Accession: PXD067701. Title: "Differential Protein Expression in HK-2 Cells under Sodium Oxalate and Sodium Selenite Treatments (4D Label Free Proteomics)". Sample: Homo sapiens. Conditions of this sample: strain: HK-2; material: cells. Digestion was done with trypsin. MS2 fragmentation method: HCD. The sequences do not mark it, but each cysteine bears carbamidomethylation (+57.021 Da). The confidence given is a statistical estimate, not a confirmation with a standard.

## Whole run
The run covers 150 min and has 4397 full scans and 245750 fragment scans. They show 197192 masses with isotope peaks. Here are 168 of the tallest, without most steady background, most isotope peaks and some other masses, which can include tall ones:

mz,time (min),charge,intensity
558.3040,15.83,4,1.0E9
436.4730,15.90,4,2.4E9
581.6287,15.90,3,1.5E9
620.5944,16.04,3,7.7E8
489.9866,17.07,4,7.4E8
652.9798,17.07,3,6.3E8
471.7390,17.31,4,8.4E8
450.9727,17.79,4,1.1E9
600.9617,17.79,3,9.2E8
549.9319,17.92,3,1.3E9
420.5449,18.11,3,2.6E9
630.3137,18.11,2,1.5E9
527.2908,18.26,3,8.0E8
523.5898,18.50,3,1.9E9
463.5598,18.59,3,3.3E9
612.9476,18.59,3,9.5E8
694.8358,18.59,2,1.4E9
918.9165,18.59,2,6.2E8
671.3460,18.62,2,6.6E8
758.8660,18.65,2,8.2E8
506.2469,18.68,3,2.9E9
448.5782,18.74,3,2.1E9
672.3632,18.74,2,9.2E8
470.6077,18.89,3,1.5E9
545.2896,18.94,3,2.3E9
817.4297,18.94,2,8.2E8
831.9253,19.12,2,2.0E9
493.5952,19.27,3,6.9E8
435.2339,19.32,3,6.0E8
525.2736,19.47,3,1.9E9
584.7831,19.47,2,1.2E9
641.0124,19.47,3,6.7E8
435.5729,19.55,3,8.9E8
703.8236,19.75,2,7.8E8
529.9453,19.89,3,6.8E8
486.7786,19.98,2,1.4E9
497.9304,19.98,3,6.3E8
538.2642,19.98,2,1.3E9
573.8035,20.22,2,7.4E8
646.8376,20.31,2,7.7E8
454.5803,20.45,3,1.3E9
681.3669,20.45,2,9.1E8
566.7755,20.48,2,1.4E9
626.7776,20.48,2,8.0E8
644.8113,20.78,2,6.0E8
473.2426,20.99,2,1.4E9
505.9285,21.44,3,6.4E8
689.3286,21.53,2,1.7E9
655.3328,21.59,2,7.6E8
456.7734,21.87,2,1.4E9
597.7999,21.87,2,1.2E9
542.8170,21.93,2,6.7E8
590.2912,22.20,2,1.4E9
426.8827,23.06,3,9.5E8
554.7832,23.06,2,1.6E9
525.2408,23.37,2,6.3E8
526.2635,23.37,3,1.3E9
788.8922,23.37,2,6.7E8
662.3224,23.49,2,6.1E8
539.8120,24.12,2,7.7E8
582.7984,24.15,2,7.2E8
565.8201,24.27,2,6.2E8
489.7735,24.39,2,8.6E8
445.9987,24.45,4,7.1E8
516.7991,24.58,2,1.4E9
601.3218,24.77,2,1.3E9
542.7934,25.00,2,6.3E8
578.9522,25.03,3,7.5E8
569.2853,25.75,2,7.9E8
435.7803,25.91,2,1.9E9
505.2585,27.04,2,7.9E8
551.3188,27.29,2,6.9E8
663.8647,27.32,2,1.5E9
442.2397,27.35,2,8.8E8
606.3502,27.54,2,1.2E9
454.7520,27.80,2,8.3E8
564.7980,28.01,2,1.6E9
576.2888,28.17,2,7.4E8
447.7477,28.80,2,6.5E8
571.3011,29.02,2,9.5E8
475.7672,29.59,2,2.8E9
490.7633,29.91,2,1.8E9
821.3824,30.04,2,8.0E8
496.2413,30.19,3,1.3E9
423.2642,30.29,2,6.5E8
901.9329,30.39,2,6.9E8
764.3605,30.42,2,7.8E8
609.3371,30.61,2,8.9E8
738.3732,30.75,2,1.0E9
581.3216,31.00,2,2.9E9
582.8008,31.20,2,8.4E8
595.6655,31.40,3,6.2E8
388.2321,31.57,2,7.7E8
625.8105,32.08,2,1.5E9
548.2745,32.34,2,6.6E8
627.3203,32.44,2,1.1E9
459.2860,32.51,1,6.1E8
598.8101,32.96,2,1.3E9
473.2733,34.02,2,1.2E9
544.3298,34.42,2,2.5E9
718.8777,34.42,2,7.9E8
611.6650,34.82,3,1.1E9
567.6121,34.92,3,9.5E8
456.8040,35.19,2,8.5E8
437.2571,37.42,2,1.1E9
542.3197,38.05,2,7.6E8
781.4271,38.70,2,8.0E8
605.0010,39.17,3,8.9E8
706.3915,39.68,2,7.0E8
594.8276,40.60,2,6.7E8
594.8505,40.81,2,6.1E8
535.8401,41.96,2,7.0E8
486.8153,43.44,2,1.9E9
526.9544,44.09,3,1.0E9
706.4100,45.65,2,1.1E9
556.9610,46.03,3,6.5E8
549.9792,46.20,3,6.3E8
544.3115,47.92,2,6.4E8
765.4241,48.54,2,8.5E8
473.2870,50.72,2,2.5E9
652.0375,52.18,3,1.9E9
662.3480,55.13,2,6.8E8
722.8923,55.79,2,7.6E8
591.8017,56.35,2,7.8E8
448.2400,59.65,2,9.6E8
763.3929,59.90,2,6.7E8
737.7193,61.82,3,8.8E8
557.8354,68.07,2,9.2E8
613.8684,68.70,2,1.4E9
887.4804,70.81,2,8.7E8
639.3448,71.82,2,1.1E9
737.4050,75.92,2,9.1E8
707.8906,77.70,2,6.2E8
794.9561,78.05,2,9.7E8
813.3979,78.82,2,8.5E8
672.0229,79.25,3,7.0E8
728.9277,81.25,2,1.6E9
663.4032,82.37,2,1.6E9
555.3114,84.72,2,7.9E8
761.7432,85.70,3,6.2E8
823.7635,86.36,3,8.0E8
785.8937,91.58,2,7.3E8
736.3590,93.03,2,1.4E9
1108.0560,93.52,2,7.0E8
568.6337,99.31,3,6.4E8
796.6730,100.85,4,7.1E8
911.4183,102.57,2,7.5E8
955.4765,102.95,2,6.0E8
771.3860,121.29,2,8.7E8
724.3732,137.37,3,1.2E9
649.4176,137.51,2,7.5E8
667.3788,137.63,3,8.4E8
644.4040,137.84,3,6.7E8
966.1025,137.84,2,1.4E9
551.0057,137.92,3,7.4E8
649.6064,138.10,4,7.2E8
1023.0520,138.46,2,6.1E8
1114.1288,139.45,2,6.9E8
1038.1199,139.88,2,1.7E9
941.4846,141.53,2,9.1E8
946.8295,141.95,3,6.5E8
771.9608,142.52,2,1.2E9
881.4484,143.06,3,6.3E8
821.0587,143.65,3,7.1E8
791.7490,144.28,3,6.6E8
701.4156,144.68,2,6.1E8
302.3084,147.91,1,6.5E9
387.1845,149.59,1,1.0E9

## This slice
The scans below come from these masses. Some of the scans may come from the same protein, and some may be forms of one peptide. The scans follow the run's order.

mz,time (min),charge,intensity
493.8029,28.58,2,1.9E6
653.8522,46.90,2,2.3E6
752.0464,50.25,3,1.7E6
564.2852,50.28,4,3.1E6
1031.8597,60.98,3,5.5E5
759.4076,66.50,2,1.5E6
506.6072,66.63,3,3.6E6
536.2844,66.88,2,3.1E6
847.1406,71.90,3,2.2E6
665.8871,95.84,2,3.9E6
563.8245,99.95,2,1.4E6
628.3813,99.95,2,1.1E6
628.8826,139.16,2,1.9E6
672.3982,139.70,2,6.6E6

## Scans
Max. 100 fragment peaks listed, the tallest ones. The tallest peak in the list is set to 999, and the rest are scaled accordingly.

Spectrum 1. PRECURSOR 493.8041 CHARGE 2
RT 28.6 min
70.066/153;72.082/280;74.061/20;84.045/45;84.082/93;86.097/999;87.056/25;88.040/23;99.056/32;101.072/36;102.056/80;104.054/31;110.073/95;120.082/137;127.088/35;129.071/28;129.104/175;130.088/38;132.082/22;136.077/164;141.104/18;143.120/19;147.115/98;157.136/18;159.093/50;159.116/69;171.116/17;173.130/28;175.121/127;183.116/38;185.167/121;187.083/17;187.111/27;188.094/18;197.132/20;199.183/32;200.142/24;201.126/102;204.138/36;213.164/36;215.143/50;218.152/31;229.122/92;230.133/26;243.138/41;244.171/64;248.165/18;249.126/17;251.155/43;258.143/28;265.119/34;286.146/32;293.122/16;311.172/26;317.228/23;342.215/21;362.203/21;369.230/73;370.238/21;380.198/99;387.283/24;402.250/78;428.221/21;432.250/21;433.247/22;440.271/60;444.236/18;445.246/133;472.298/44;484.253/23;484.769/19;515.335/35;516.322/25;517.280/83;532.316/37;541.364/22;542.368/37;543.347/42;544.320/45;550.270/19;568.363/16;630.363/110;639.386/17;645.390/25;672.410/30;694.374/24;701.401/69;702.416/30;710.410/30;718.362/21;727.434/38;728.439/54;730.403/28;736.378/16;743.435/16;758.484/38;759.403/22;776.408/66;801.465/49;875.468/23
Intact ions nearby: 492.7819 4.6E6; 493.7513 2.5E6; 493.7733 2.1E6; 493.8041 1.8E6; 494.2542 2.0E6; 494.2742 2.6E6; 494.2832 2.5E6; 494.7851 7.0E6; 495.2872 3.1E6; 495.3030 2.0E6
Peptide matches:
1. VELIVANTK (prob. 90%)
Fragment assignments: 86.097 Imm-L/I | 72.082 Imm-V | 129.104 y1-H2O | 201.126 a2 | 147.115 y1 | 84.082 Imm-K-NH3 | 229.122 b2 | 102.056 Imm-E | 84.045 Imm-E-H2O | 758.484 y7 | 130.088 y1-NH3 | 532.316 y5 | 258.143 y5-NH3^2 | 645.390 y6 | 87.056 Imm-N | 433.247 y4 | 362.203 y3 | 74.061 Imm-T | 248.165 y2

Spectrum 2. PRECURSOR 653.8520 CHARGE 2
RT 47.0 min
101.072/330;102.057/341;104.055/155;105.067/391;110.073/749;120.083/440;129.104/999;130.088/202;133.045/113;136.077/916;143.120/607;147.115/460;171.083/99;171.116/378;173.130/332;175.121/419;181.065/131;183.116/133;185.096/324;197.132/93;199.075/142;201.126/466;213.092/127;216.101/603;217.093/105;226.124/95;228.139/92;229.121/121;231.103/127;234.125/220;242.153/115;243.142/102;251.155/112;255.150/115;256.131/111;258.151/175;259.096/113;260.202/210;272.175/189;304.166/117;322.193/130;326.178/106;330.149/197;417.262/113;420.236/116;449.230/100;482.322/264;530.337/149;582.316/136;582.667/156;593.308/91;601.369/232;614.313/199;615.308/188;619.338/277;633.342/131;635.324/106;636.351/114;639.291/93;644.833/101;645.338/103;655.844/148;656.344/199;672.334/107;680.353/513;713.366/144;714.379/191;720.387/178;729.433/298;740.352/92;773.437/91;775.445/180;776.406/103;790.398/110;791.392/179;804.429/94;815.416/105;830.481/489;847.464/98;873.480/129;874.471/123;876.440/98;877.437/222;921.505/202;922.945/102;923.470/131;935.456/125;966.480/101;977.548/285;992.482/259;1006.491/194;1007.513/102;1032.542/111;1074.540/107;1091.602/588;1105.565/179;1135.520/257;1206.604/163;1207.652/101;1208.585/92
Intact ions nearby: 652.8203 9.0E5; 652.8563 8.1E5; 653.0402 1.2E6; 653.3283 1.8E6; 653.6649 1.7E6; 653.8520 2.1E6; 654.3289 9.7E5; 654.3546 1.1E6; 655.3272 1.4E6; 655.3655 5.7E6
Peptide matches:
1. SQNFTQALLER (prob. 99%)
Fragment assignments: 216.101 b2 | 1091.602 y9 | 830.481 y7 | 120.083 Imm-F | 175.121 y1 | 102.057 Imm-E | 101.072 Imm-Q | 729.433 y6 | 977.548 y8 | 601.369 y5 | 330.149 b3 | 530.337 y4 | 199.075 b2-NH3 | 304.166 y2 | 645.338 precursor-NH3^2 | 644.833 precursor-H2O^2

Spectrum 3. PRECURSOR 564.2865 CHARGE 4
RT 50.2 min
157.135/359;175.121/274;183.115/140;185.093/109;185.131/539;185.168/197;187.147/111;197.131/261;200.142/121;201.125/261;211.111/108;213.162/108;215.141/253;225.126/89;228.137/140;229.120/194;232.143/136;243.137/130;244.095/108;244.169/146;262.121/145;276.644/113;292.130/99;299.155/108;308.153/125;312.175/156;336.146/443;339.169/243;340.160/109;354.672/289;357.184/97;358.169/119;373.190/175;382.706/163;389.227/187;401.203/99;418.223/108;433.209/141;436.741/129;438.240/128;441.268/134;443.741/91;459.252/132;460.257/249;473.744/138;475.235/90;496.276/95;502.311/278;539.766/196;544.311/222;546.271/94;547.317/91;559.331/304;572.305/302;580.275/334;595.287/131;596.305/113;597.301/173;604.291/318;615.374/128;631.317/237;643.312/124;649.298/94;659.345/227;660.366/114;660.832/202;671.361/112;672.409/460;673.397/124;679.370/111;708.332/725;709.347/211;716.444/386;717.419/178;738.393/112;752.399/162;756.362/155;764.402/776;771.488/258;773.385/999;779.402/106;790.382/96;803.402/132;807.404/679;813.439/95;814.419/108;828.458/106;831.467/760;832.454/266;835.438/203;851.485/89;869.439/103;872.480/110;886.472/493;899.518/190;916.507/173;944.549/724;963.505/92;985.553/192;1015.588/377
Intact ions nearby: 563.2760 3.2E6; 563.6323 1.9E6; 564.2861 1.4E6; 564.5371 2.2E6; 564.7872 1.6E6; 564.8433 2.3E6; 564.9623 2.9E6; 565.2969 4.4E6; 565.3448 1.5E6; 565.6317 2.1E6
Peptide matches:
1. ELDYQATLLEDQAPAHFHR (prob. 99%)
Fragment assignments: 764.402 y6 | 604.291 y10^2 | 175.121 y1 | 215.141 a2 | 835.438 y7 | 660.832 y11^2 | 539.766 y9^2 | 382.706 y6^2 | 312.175 y2 | 473.744 y8-NH3^2 | 803.402 y14^2 | 459.252 y3 | 595.287 y10-H2O^2 | 243.137 b2 | 358.169 b3 | 596.305 y4 | 340.160 b3-H2O | 418.223 y7^2 | 649.298 b5 | 963.505 y8 | 225.126 b2-H2O

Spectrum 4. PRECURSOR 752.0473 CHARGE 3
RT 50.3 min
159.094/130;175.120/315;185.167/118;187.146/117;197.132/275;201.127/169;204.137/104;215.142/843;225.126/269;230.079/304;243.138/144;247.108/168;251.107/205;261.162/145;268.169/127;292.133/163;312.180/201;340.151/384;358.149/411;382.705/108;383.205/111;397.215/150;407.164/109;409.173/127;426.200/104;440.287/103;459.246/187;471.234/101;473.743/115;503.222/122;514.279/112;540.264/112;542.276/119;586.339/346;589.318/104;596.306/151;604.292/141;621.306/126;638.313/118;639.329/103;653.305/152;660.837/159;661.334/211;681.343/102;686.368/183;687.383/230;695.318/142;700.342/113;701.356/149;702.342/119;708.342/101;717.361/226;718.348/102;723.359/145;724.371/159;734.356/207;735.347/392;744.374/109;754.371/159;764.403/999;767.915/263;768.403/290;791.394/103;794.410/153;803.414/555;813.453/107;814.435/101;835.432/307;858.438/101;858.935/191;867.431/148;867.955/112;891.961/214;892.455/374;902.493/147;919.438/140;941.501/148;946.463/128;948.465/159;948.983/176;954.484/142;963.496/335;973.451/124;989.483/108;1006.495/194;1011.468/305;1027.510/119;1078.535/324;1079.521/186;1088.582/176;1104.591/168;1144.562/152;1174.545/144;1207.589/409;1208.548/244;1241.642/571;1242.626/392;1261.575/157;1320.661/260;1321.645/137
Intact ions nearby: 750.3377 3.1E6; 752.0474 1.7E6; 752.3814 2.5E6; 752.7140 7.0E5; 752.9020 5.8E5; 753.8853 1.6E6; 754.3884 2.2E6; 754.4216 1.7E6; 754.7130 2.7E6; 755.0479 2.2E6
The same neutral mass as scan 3, in a different charge state and at about the same time. The peaks in common include scan 3's y4, y6, y6^2, y7, y8, y10^2, y11^2 and y14^2.
Peptide matches:
1. ELDYQATLLEDQAPAHFHR (prob. 99%)
Fragment assignments: 764.403 y6 | 215.142 a2 | 803.414 y14^2 | 1207.589 y10 | 340.151 b3-H2O | 963.496 y8 | 1078.535 y9 | 175.120 y1 | 835.432 y7 | 225.126 b2-H2O | 1320.661 y11 | 717.361 y12^2 | 661.334 y11^2 13C | 312.180 y2 | 1006.495 y17^2 | 858.935 y15-NH3^2 | 459.246 y3 | 948.983 y16^2 | 660.837 y11^2 | 794.410 y14-H2O^2 | 596.306 y4 | 867.431 y15^2 | 243.138 b2 | 604.292 y10^2 | 946.463 y8-NH3 | 503.222 b4-H2O | 473.743 y8-NH3^2 | 382.705 y6^2 | 858.438 y15-H2O^2

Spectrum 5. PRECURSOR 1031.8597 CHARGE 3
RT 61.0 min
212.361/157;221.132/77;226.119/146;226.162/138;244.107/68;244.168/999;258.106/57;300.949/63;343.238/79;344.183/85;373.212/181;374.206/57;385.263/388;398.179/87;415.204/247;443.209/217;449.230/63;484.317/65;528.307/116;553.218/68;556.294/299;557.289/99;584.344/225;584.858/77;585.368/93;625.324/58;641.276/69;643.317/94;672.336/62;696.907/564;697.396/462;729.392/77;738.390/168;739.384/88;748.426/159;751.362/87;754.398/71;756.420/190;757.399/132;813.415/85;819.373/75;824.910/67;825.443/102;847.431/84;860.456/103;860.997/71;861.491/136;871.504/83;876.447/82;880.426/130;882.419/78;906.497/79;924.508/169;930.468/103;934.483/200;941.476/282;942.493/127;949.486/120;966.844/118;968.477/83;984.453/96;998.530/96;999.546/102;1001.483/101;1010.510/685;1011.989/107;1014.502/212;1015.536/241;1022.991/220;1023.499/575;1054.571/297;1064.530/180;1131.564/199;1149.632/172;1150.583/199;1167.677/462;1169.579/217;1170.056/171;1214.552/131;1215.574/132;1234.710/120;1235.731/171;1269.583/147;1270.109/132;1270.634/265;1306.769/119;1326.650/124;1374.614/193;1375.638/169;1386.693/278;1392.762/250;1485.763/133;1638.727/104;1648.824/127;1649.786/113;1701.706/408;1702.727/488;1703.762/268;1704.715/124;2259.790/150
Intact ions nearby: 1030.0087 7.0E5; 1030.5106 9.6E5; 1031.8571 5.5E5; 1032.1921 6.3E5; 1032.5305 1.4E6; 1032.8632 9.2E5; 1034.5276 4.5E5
Peptide matches:
1. TFGHLSLGQICCPDDPQPAKDQLATVPK (prob. 99%)
Fragment assignments: 244.168 y2 | 696.907 y13^2 | 1167.677 y11 | 1701.706 b15 | 556.294 b5 | 1054.571 b10 | 941.476 b9 | 1392.762 y13 | 584.344 y11^2 | 1169.579 y21^2 | 443.209 b4 | 1374.614 b12 | 738.390 b7-H2O | 860.456 y16^2 | 643.317 b6 | 813.415 b8 | 871.504 y8 | 343.238 y3 | 221.132 a2 | 754.398 y14^2

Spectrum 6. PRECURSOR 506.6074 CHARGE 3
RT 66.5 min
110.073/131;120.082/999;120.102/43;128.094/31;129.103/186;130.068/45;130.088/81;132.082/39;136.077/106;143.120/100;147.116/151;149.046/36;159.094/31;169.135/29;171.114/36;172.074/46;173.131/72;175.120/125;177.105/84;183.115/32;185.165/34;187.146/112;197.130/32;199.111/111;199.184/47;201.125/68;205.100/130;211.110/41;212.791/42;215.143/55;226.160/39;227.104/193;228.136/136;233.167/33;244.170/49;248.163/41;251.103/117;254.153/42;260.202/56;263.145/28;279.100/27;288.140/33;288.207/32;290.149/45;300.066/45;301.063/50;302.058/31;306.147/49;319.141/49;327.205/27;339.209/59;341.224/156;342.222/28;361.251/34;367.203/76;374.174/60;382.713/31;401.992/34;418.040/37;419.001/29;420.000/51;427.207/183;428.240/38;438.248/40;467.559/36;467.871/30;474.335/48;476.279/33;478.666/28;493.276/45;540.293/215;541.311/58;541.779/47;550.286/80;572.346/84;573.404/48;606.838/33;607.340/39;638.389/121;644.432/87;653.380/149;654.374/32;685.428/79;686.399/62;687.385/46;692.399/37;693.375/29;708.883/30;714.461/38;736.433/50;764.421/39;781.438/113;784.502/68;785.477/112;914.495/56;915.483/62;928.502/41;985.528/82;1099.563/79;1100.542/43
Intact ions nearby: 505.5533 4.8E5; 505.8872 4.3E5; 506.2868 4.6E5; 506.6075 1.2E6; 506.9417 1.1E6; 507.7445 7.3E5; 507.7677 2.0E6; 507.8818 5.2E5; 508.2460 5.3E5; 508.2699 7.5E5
Peptide matches:
1. FGTLNGFQILHDR (prob. 99%)
Fragment assignments: 120.082 Imm-F | 540.293 y4 | 427.207 y3 | 653.380 y5 | 110.073 Imm-H | 205.100 b2 | 175.120 y1 | 781.438 y6 | 177.105 a2 | 985.528 y8 | 550.286 y9^2 | 1099.563 y9 | 319.141 int(NGF) | 306.147 b3 | 541.779 y9-NH3^2 | 493.276 y8^2 | 290.149 y2 | 928.502 y7 | 607.340 y10^2 13C | 764.421 y6-NH3 | 288.140 b3-H2O | 606.838 y10^2 | 382.713 y6-NH3^2

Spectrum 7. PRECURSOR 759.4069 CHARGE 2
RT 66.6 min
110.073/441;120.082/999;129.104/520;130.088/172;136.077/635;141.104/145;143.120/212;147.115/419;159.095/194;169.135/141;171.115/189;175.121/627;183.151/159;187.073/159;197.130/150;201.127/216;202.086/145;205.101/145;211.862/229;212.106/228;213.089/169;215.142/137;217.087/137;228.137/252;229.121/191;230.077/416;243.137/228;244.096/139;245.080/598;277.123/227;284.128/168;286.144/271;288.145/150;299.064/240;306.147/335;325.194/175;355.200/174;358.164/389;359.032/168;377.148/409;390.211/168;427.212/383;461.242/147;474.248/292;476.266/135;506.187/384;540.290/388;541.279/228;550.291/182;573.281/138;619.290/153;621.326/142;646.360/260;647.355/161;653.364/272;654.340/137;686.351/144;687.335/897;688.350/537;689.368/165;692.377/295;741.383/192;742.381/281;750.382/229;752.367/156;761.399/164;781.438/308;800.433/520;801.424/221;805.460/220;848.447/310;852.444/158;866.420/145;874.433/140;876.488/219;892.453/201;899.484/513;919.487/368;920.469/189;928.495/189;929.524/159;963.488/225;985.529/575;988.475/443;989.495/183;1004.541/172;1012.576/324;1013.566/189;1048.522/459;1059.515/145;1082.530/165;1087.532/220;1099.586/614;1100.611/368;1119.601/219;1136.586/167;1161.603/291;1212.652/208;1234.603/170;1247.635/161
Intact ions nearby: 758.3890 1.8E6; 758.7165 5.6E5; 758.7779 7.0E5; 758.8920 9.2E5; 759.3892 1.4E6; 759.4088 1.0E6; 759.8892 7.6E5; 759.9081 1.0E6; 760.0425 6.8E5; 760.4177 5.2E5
Same neutral mass as scan 6, at another charge and at about the same time. Recurring here: scan 6's y1, y3, y4, y6, y7, y8, y9 and y9^2.
Peptide matches:
1. FGTLNGFQILHDR (prob. 99%)
Fragment assignments: 120.082 Imm-F | 175.121 y1 | 1099.586 y9 | 985.529 y8 | 110.073 Imm-H | 540.290 y4 | 427.212 y3 | 306.147 b3 | 781.438 y6 | 653.364 y5 | 750.382 precursor-H2O^2 | 541.279 y9-H2O^2 | 1212.652 y10 | 928.495 y7 | 550.291 y9^2 | 1082.530 y9-NH3 | 205.101 b2 | 573.281 b6-NH3
Apparently also in the isolation window: NDFEIVLPENAEK (2+), giving 147.115 y1 | 377.148 b3 | 461.242 y4 | 687.335 y6 | 1012.576 y9

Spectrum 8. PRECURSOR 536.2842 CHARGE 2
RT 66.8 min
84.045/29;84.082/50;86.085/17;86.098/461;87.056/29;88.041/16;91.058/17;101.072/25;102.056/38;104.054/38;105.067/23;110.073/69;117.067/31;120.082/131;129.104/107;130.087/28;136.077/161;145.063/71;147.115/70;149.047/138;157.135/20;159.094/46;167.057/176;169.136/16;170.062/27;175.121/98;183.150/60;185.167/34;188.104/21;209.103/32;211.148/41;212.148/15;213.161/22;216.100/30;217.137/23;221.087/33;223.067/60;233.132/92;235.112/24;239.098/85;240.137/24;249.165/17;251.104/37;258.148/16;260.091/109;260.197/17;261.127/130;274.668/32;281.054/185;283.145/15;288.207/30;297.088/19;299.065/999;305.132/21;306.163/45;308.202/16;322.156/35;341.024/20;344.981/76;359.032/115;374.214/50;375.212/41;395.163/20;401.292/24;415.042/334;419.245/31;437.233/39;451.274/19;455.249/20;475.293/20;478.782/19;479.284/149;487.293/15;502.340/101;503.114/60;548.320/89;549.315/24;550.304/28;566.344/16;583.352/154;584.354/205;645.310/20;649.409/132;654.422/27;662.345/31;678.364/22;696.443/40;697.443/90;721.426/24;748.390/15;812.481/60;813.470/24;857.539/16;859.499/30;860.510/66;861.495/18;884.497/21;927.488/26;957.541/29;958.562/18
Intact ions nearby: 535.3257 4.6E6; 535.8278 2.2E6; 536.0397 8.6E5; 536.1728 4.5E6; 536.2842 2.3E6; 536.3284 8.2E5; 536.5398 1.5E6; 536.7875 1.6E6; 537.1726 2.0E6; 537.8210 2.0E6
Peptide matches:
1. SGDYFTLLR (prob. 95%)
Fragment assignments: 86.098 Imm-L/I | 136.077 Imm-Y | 649.409 y5 | 120.082 Imm-F | 260.091 b3 | 502.340 y4 | 175.121 y1 | 145.063 b2 | 812.481 y6 | 117.067 a2 | 288.207 y2 | 401.292 y3 | 455.249 y7-H2O^2 | 88.041 Imm-D

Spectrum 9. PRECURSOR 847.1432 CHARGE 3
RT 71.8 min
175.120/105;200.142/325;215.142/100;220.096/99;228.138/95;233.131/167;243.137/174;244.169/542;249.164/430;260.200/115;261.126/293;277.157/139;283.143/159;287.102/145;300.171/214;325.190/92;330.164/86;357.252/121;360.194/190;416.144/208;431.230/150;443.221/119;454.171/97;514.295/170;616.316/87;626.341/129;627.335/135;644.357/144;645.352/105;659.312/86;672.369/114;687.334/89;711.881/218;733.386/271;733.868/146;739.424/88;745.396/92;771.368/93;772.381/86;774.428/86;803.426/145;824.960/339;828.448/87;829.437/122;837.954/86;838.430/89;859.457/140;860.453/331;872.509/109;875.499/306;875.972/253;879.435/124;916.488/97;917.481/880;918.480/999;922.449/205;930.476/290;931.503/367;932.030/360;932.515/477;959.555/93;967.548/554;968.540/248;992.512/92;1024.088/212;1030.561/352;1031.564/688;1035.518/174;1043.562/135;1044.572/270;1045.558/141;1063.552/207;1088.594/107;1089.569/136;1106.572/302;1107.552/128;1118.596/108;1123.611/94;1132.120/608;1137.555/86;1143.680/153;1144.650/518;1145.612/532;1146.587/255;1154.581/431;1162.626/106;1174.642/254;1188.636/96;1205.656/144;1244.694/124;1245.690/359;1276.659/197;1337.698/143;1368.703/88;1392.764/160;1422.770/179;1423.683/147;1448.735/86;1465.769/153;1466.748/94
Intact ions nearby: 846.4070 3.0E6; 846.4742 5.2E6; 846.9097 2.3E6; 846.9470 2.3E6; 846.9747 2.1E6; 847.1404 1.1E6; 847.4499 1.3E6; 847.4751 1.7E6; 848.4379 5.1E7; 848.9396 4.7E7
Peptide matches:
1. YISELAITTRPHQIIMPSAIER (prob. 99%)
Fragment assignments: 1132.120 y20^2 | 967.548 y17^2 | 249.164 a2 | 932.030 y16^2 | 1245.690 b11 | 824.960 y14^2 | 1174.642 b21-NH3^2 | 1024.088 y18^2 | 1276.659 y11-H2O | 803.426 b14-H2O^2 | 277.157 b2 | 672.369 y6 | 1118.596 b20^2 | 1088.594 y19^2 | 175.120 y1 | 916.488 y8 | 1188.636 y21^2 | 1123.611 y20-NH3^2 | 992.512 b9 | 774.428 y13^2

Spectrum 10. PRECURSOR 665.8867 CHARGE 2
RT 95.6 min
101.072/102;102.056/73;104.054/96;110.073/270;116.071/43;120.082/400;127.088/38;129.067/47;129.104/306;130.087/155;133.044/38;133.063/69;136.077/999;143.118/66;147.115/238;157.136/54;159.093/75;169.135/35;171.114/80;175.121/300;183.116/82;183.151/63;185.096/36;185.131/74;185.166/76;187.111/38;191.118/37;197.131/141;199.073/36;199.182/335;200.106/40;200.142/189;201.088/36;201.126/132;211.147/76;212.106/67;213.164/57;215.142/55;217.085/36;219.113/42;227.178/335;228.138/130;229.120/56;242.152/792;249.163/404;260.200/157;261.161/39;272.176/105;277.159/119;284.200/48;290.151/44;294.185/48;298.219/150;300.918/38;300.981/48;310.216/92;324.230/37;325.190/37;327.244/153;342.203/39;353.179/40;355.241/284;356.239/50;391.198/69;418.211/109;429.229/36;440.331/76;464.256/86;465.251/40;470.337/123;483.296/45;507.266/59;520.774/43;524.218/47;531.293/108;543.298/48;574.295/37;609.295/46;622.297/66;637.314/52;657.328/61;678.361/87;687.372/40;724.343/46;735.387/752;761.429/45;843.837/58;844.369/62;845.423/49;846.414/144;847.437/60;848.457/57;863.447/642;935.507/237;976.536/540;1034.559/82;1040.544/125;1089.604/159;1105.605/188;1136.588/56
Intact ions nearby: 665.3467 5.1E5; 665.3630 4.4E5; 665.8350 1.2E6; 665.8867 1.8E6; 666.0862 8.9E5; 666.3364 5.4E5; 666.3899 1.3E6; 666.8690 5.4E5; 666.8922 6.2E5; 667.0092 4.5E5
Peptide matches:
1. GALLLQGFIQDR (prob. 99%)
Fragment assignments: 242.152 b3 | 735.387 y6 | 863.447 y7 | 976.536 y8 | 120.082 Imm-F | 175.121 y1 | 355.241 b4 | 1089.604 y9 | 327.244 a4 | 298.219 int(ALL) | 846.414 y7-NH3 | 418.211 y3 | 531.293 y4 | 101.072 a2 | 678.361 y5 | 845.423 y7-H2O | 129.067 b2 | 290.151 y2

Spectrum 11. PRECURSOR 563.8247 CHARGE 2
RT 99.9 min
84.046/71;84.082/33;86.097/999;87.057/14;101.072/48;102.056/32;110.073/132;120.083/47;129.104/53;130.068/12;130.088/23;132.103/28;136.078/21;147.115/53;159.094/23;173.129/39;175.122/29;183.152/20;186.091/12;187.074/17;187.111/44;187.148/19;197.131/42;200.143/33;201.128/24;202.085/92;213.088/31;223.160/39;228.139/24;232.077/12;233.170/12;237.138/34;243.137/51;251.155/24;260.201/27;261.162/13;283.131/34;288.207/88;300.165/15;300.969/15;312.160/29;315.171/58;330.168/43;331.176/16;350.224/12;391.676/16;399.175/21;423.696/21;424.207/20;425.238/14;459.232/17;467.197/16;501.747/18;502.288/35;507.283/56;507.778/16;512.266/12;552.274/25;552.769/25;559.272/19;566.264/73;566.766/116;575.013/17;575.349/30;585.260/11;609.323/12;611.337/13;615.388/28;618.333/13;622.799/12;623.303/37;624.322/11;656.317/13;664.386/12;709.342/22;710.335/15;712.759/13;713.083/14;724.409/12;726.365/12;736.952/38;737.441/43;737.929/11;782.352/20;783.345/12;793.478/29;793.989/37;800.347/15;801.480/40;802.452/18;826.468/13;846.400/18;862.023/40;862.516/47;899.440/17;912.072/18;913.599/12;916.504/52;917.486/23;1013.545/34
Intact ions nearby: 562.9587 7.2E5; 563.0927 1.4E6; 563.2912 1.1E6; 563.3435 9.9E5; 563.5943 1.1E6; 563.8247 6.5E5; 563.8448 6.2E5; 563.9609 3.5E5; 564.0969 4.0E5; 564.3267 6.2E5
Peptide matches:
1. IPDWIVDLR (prob. 70%)
2. other (prob. 30%)
Fragment assignments: 86.097 Imm-L/I | 288.207 y2 | 507.283 y8^2 | 916.504 y7 | 243.137 y4-NH3^2 | 801.480 y6 | 502.288 y4 | 1013.545 y8 | 175.122 y1 | 615.388 y5 | 159.094 Imm-W | 183.152 a2 | 512.266 b4 | 724.409 b6

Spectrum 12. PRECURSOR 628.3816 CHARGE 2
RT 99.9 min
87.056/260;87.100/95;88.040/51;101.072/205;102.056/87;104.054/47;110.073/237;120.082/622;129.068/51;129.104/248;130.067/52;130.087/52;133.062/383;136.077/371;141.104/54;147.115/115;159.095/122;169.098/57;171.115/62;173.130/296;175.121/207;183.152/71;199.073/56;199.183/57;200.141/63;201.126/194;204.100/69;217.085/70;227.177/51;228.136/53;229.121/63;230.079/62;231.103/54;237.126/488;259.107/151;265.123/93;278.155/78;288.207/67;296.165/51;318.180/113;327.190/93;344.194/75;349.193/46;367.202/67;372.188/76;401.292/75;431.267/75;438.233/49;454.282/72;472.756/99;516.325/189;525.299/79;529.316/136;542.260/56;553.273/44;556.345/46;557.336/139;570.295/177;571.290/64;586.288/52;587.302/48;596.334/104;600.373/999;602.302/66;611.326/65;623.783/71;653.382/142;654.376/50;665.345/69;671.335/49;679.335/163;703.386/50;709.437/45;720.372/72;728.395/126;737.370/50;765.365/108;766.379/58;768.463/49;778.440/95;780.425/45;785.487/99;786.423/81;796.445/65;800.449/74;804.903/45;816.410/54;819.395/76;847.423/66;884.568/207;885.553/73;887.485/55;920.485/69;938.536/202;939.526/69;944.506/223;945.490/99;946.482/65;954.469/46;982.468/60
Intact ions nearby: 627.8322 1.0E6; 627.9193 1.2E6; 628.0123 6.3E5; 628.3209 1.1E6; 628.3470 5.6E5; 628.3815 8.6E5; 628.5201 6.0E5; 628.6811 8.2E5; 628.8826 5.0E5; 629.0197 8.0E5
Peptide matches:
1. GSNIVQLLIGNK (prob. 80%)
2. other (prob. 20%)
Fragment assignments: 87.056 Imm-N | 129.104 y1-H2O | 884.568 y8 | 101.072 Imm-Q | 259.107 b3 | 147.115 y1 | 318.180 y3 | 785.487 y7 | 372.188 b4 | 344.194 a4 | 431.267 y4 | 130.087 y1-NH3 | 768.463 y7-NH3 | 556.345 y10^2

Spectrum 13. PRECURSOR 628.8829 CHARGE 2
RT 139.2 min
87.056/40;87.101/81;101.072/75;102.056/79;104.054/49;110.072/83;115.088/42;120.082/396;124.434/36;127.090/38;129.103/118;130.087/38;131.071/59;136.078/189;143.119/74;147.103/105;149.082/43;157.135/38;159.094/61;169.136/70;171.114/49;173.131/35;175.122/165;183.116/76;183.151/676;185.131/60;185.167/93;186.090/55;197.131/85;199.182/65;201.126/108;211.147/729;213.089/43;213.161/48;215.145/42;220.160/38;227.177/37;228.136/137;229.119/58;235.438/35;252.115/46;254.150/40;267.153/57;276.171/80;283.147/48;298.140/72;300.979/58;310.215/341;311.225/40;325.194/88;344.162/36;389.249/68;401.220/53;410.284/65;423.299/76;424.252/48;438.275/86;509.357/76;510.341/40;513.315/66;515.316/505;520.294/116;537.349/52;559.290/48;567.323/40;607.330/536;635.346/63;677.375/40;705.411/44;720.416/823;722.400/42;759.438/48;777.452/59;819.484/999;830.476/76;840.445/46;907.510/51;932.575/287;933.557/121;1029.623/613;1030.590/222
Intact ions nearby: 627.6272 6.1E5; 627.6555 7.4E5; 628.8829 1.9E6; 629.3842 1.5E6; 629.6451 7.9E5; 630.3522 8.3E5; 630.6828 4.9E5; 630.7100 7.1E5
Peptide matches:
1. GGLPLVLSMLTR (prob. 99%)
Fragment assignments: 819.484 y7 | 720.416 y6 | 211.147 int(LP) | 183.151 int(LP-CO) | 1029.623 y9 | 607.330 y5 | 515.316 y9^2 | 310.215 int(PLV) | 932.575 y8 | 175.122 y1 | 228.136 b3 | 520.294 y4 | 201.126 int(LS) | 185.167 int(LV-CO) | 325.194 b4 | 438.275 b5 | 276.171 y2 | 423.299 int(LPLV) | 183.116 int(LS-H2O) | 143.119 int(GL-CO) | 389.249 y3 | 410.284 a5 | 537.349 b6 | 104.054 Imm-M | 171.114 int(GL) | 213.161 int(LV) | 87.056 a2 | 173.131 int(LS-CO)

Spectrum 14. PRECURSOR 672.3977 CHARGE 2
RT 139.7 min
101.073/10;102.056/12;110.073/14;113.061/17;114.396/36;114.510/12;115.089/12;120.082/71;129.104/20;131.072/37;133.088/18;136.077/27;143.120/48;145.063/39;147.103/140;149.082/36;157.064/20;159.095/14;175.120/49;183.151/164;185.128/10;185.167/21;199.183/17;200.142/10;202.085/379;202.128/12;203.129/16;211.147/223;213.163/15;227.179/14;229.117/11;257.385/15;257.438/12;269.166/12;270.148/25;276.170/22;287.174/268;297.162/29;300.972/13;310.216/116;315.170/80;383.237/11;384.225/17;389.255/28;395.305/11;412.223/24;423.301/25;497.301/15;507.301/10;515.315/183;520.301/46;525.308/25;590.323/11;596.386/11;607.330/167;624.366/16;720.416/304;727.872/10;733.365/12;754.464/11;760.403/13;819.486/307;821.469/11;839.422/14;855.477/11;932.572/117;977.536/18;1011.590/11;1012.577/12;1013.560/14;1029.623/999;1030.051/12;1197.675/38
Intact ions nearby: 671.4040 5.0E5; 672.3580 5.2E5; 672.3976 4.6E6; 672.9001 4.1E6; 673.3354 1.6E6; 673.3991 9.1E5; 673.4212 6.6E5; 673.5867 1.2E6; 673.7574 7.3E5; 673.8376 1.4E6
Against scan 13, the neutral mass is about 87.03 Da heavier. Recurring here: scan 13's y3, y4, y5, y6, y7, y8, y9 and y9^2. Shifted by that mass: that scan's b3 to 315.170 (b4 here), b4 to 412.223 (b5 here), b5 to 525.308 (b6 here).
Peptide matches:
1. SGGLPLVLSMLTR (prob. 99%)
Fragment assignments: 1029.623 y9 | 202.085 b3 | 819.486 y7 | 720.416 y6 | 287.174 a4 | 211.147 int(LP) | 515.315 y9^2 | 607.330 y5 | 183.151 int(LP-CO) | 932.572 y8 | 310.216 int(PLV) | 315.170 b4 | 175.120 y1 | 520.301 y4 | 145.063 b2 | 297.162 b4-H2O | 389.255 y3 | 423.301 int(LPLV) | 525.308 b6 | 412.223 b5 | 276.170 y2 | 185.167 int(LV-CO) | 384.225 a5 | 213.163 int(LV) | 507.301 b6-H2O

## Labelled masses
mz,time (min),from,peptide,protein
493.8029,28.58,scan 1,VELIVANTK,LAS1L
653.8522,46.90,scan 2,SQNFTQALLER,LAS1L
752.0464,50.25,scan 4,ELDYQATLLEDQAPAHFHR,MACF1
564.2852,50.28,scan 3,ELDYQATLLEDQAPAHFHR,MACF1
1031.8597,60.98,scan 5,TFGHLSLGQICCPDDPQPAKDQLATVPK,MACF1
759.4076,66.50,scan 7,FGTLNGFQILHDR,USP9X (or a close relative)
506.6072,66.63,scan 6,FGTLNGFQILHDR,USP9X (or a close relative)
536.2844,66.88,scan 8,SGDYFTLLR,USP9X (or a close relative)
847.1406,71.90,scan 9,YISELAITTRPHQIIMPSAIER,USP9X
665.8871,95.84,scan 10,GALLLQGFIQDR,BAX
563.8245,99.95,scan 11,IPDWIVDLR (uncertain),"LAS1L, if the peptide is right"
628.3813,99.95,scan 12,GSNIVQLLIGNK (uncertain),"RAB43, if the peptide is right"
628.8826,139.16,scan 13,GGLPLVLSMLTR,USP9X
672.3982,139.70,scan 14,SGGLPLVLSMLTR,USP9X

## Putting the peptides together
- Scans 1 and 2: 2 peptides of Ribosomal biogenesis protein LAS1L (LAS1L, Q9Y4W2). These scans cover residues 391-401 and 424-432 of its 734 residues. Scan 11 may belong here too.
- Scans 3, 4 and 5: 2 peptides of Microtubule-actin cross-linking factor 1, isoforms 6/7 (MACF1, O94854). These scans cover residues 385-412 and 723-741 of its 3515 residues.
- Scans 6, 7, 8, 9, 13 and 14: 5 peptides of Ubiquitin carboxyl-terminal hydrolase 9X (USP9X, Q93008). These scans cover residues 228-240, 1120-1132, 1372-1380 and 1968-1989 of its 2554 residues. 2 of the peptides could also come from a close relative.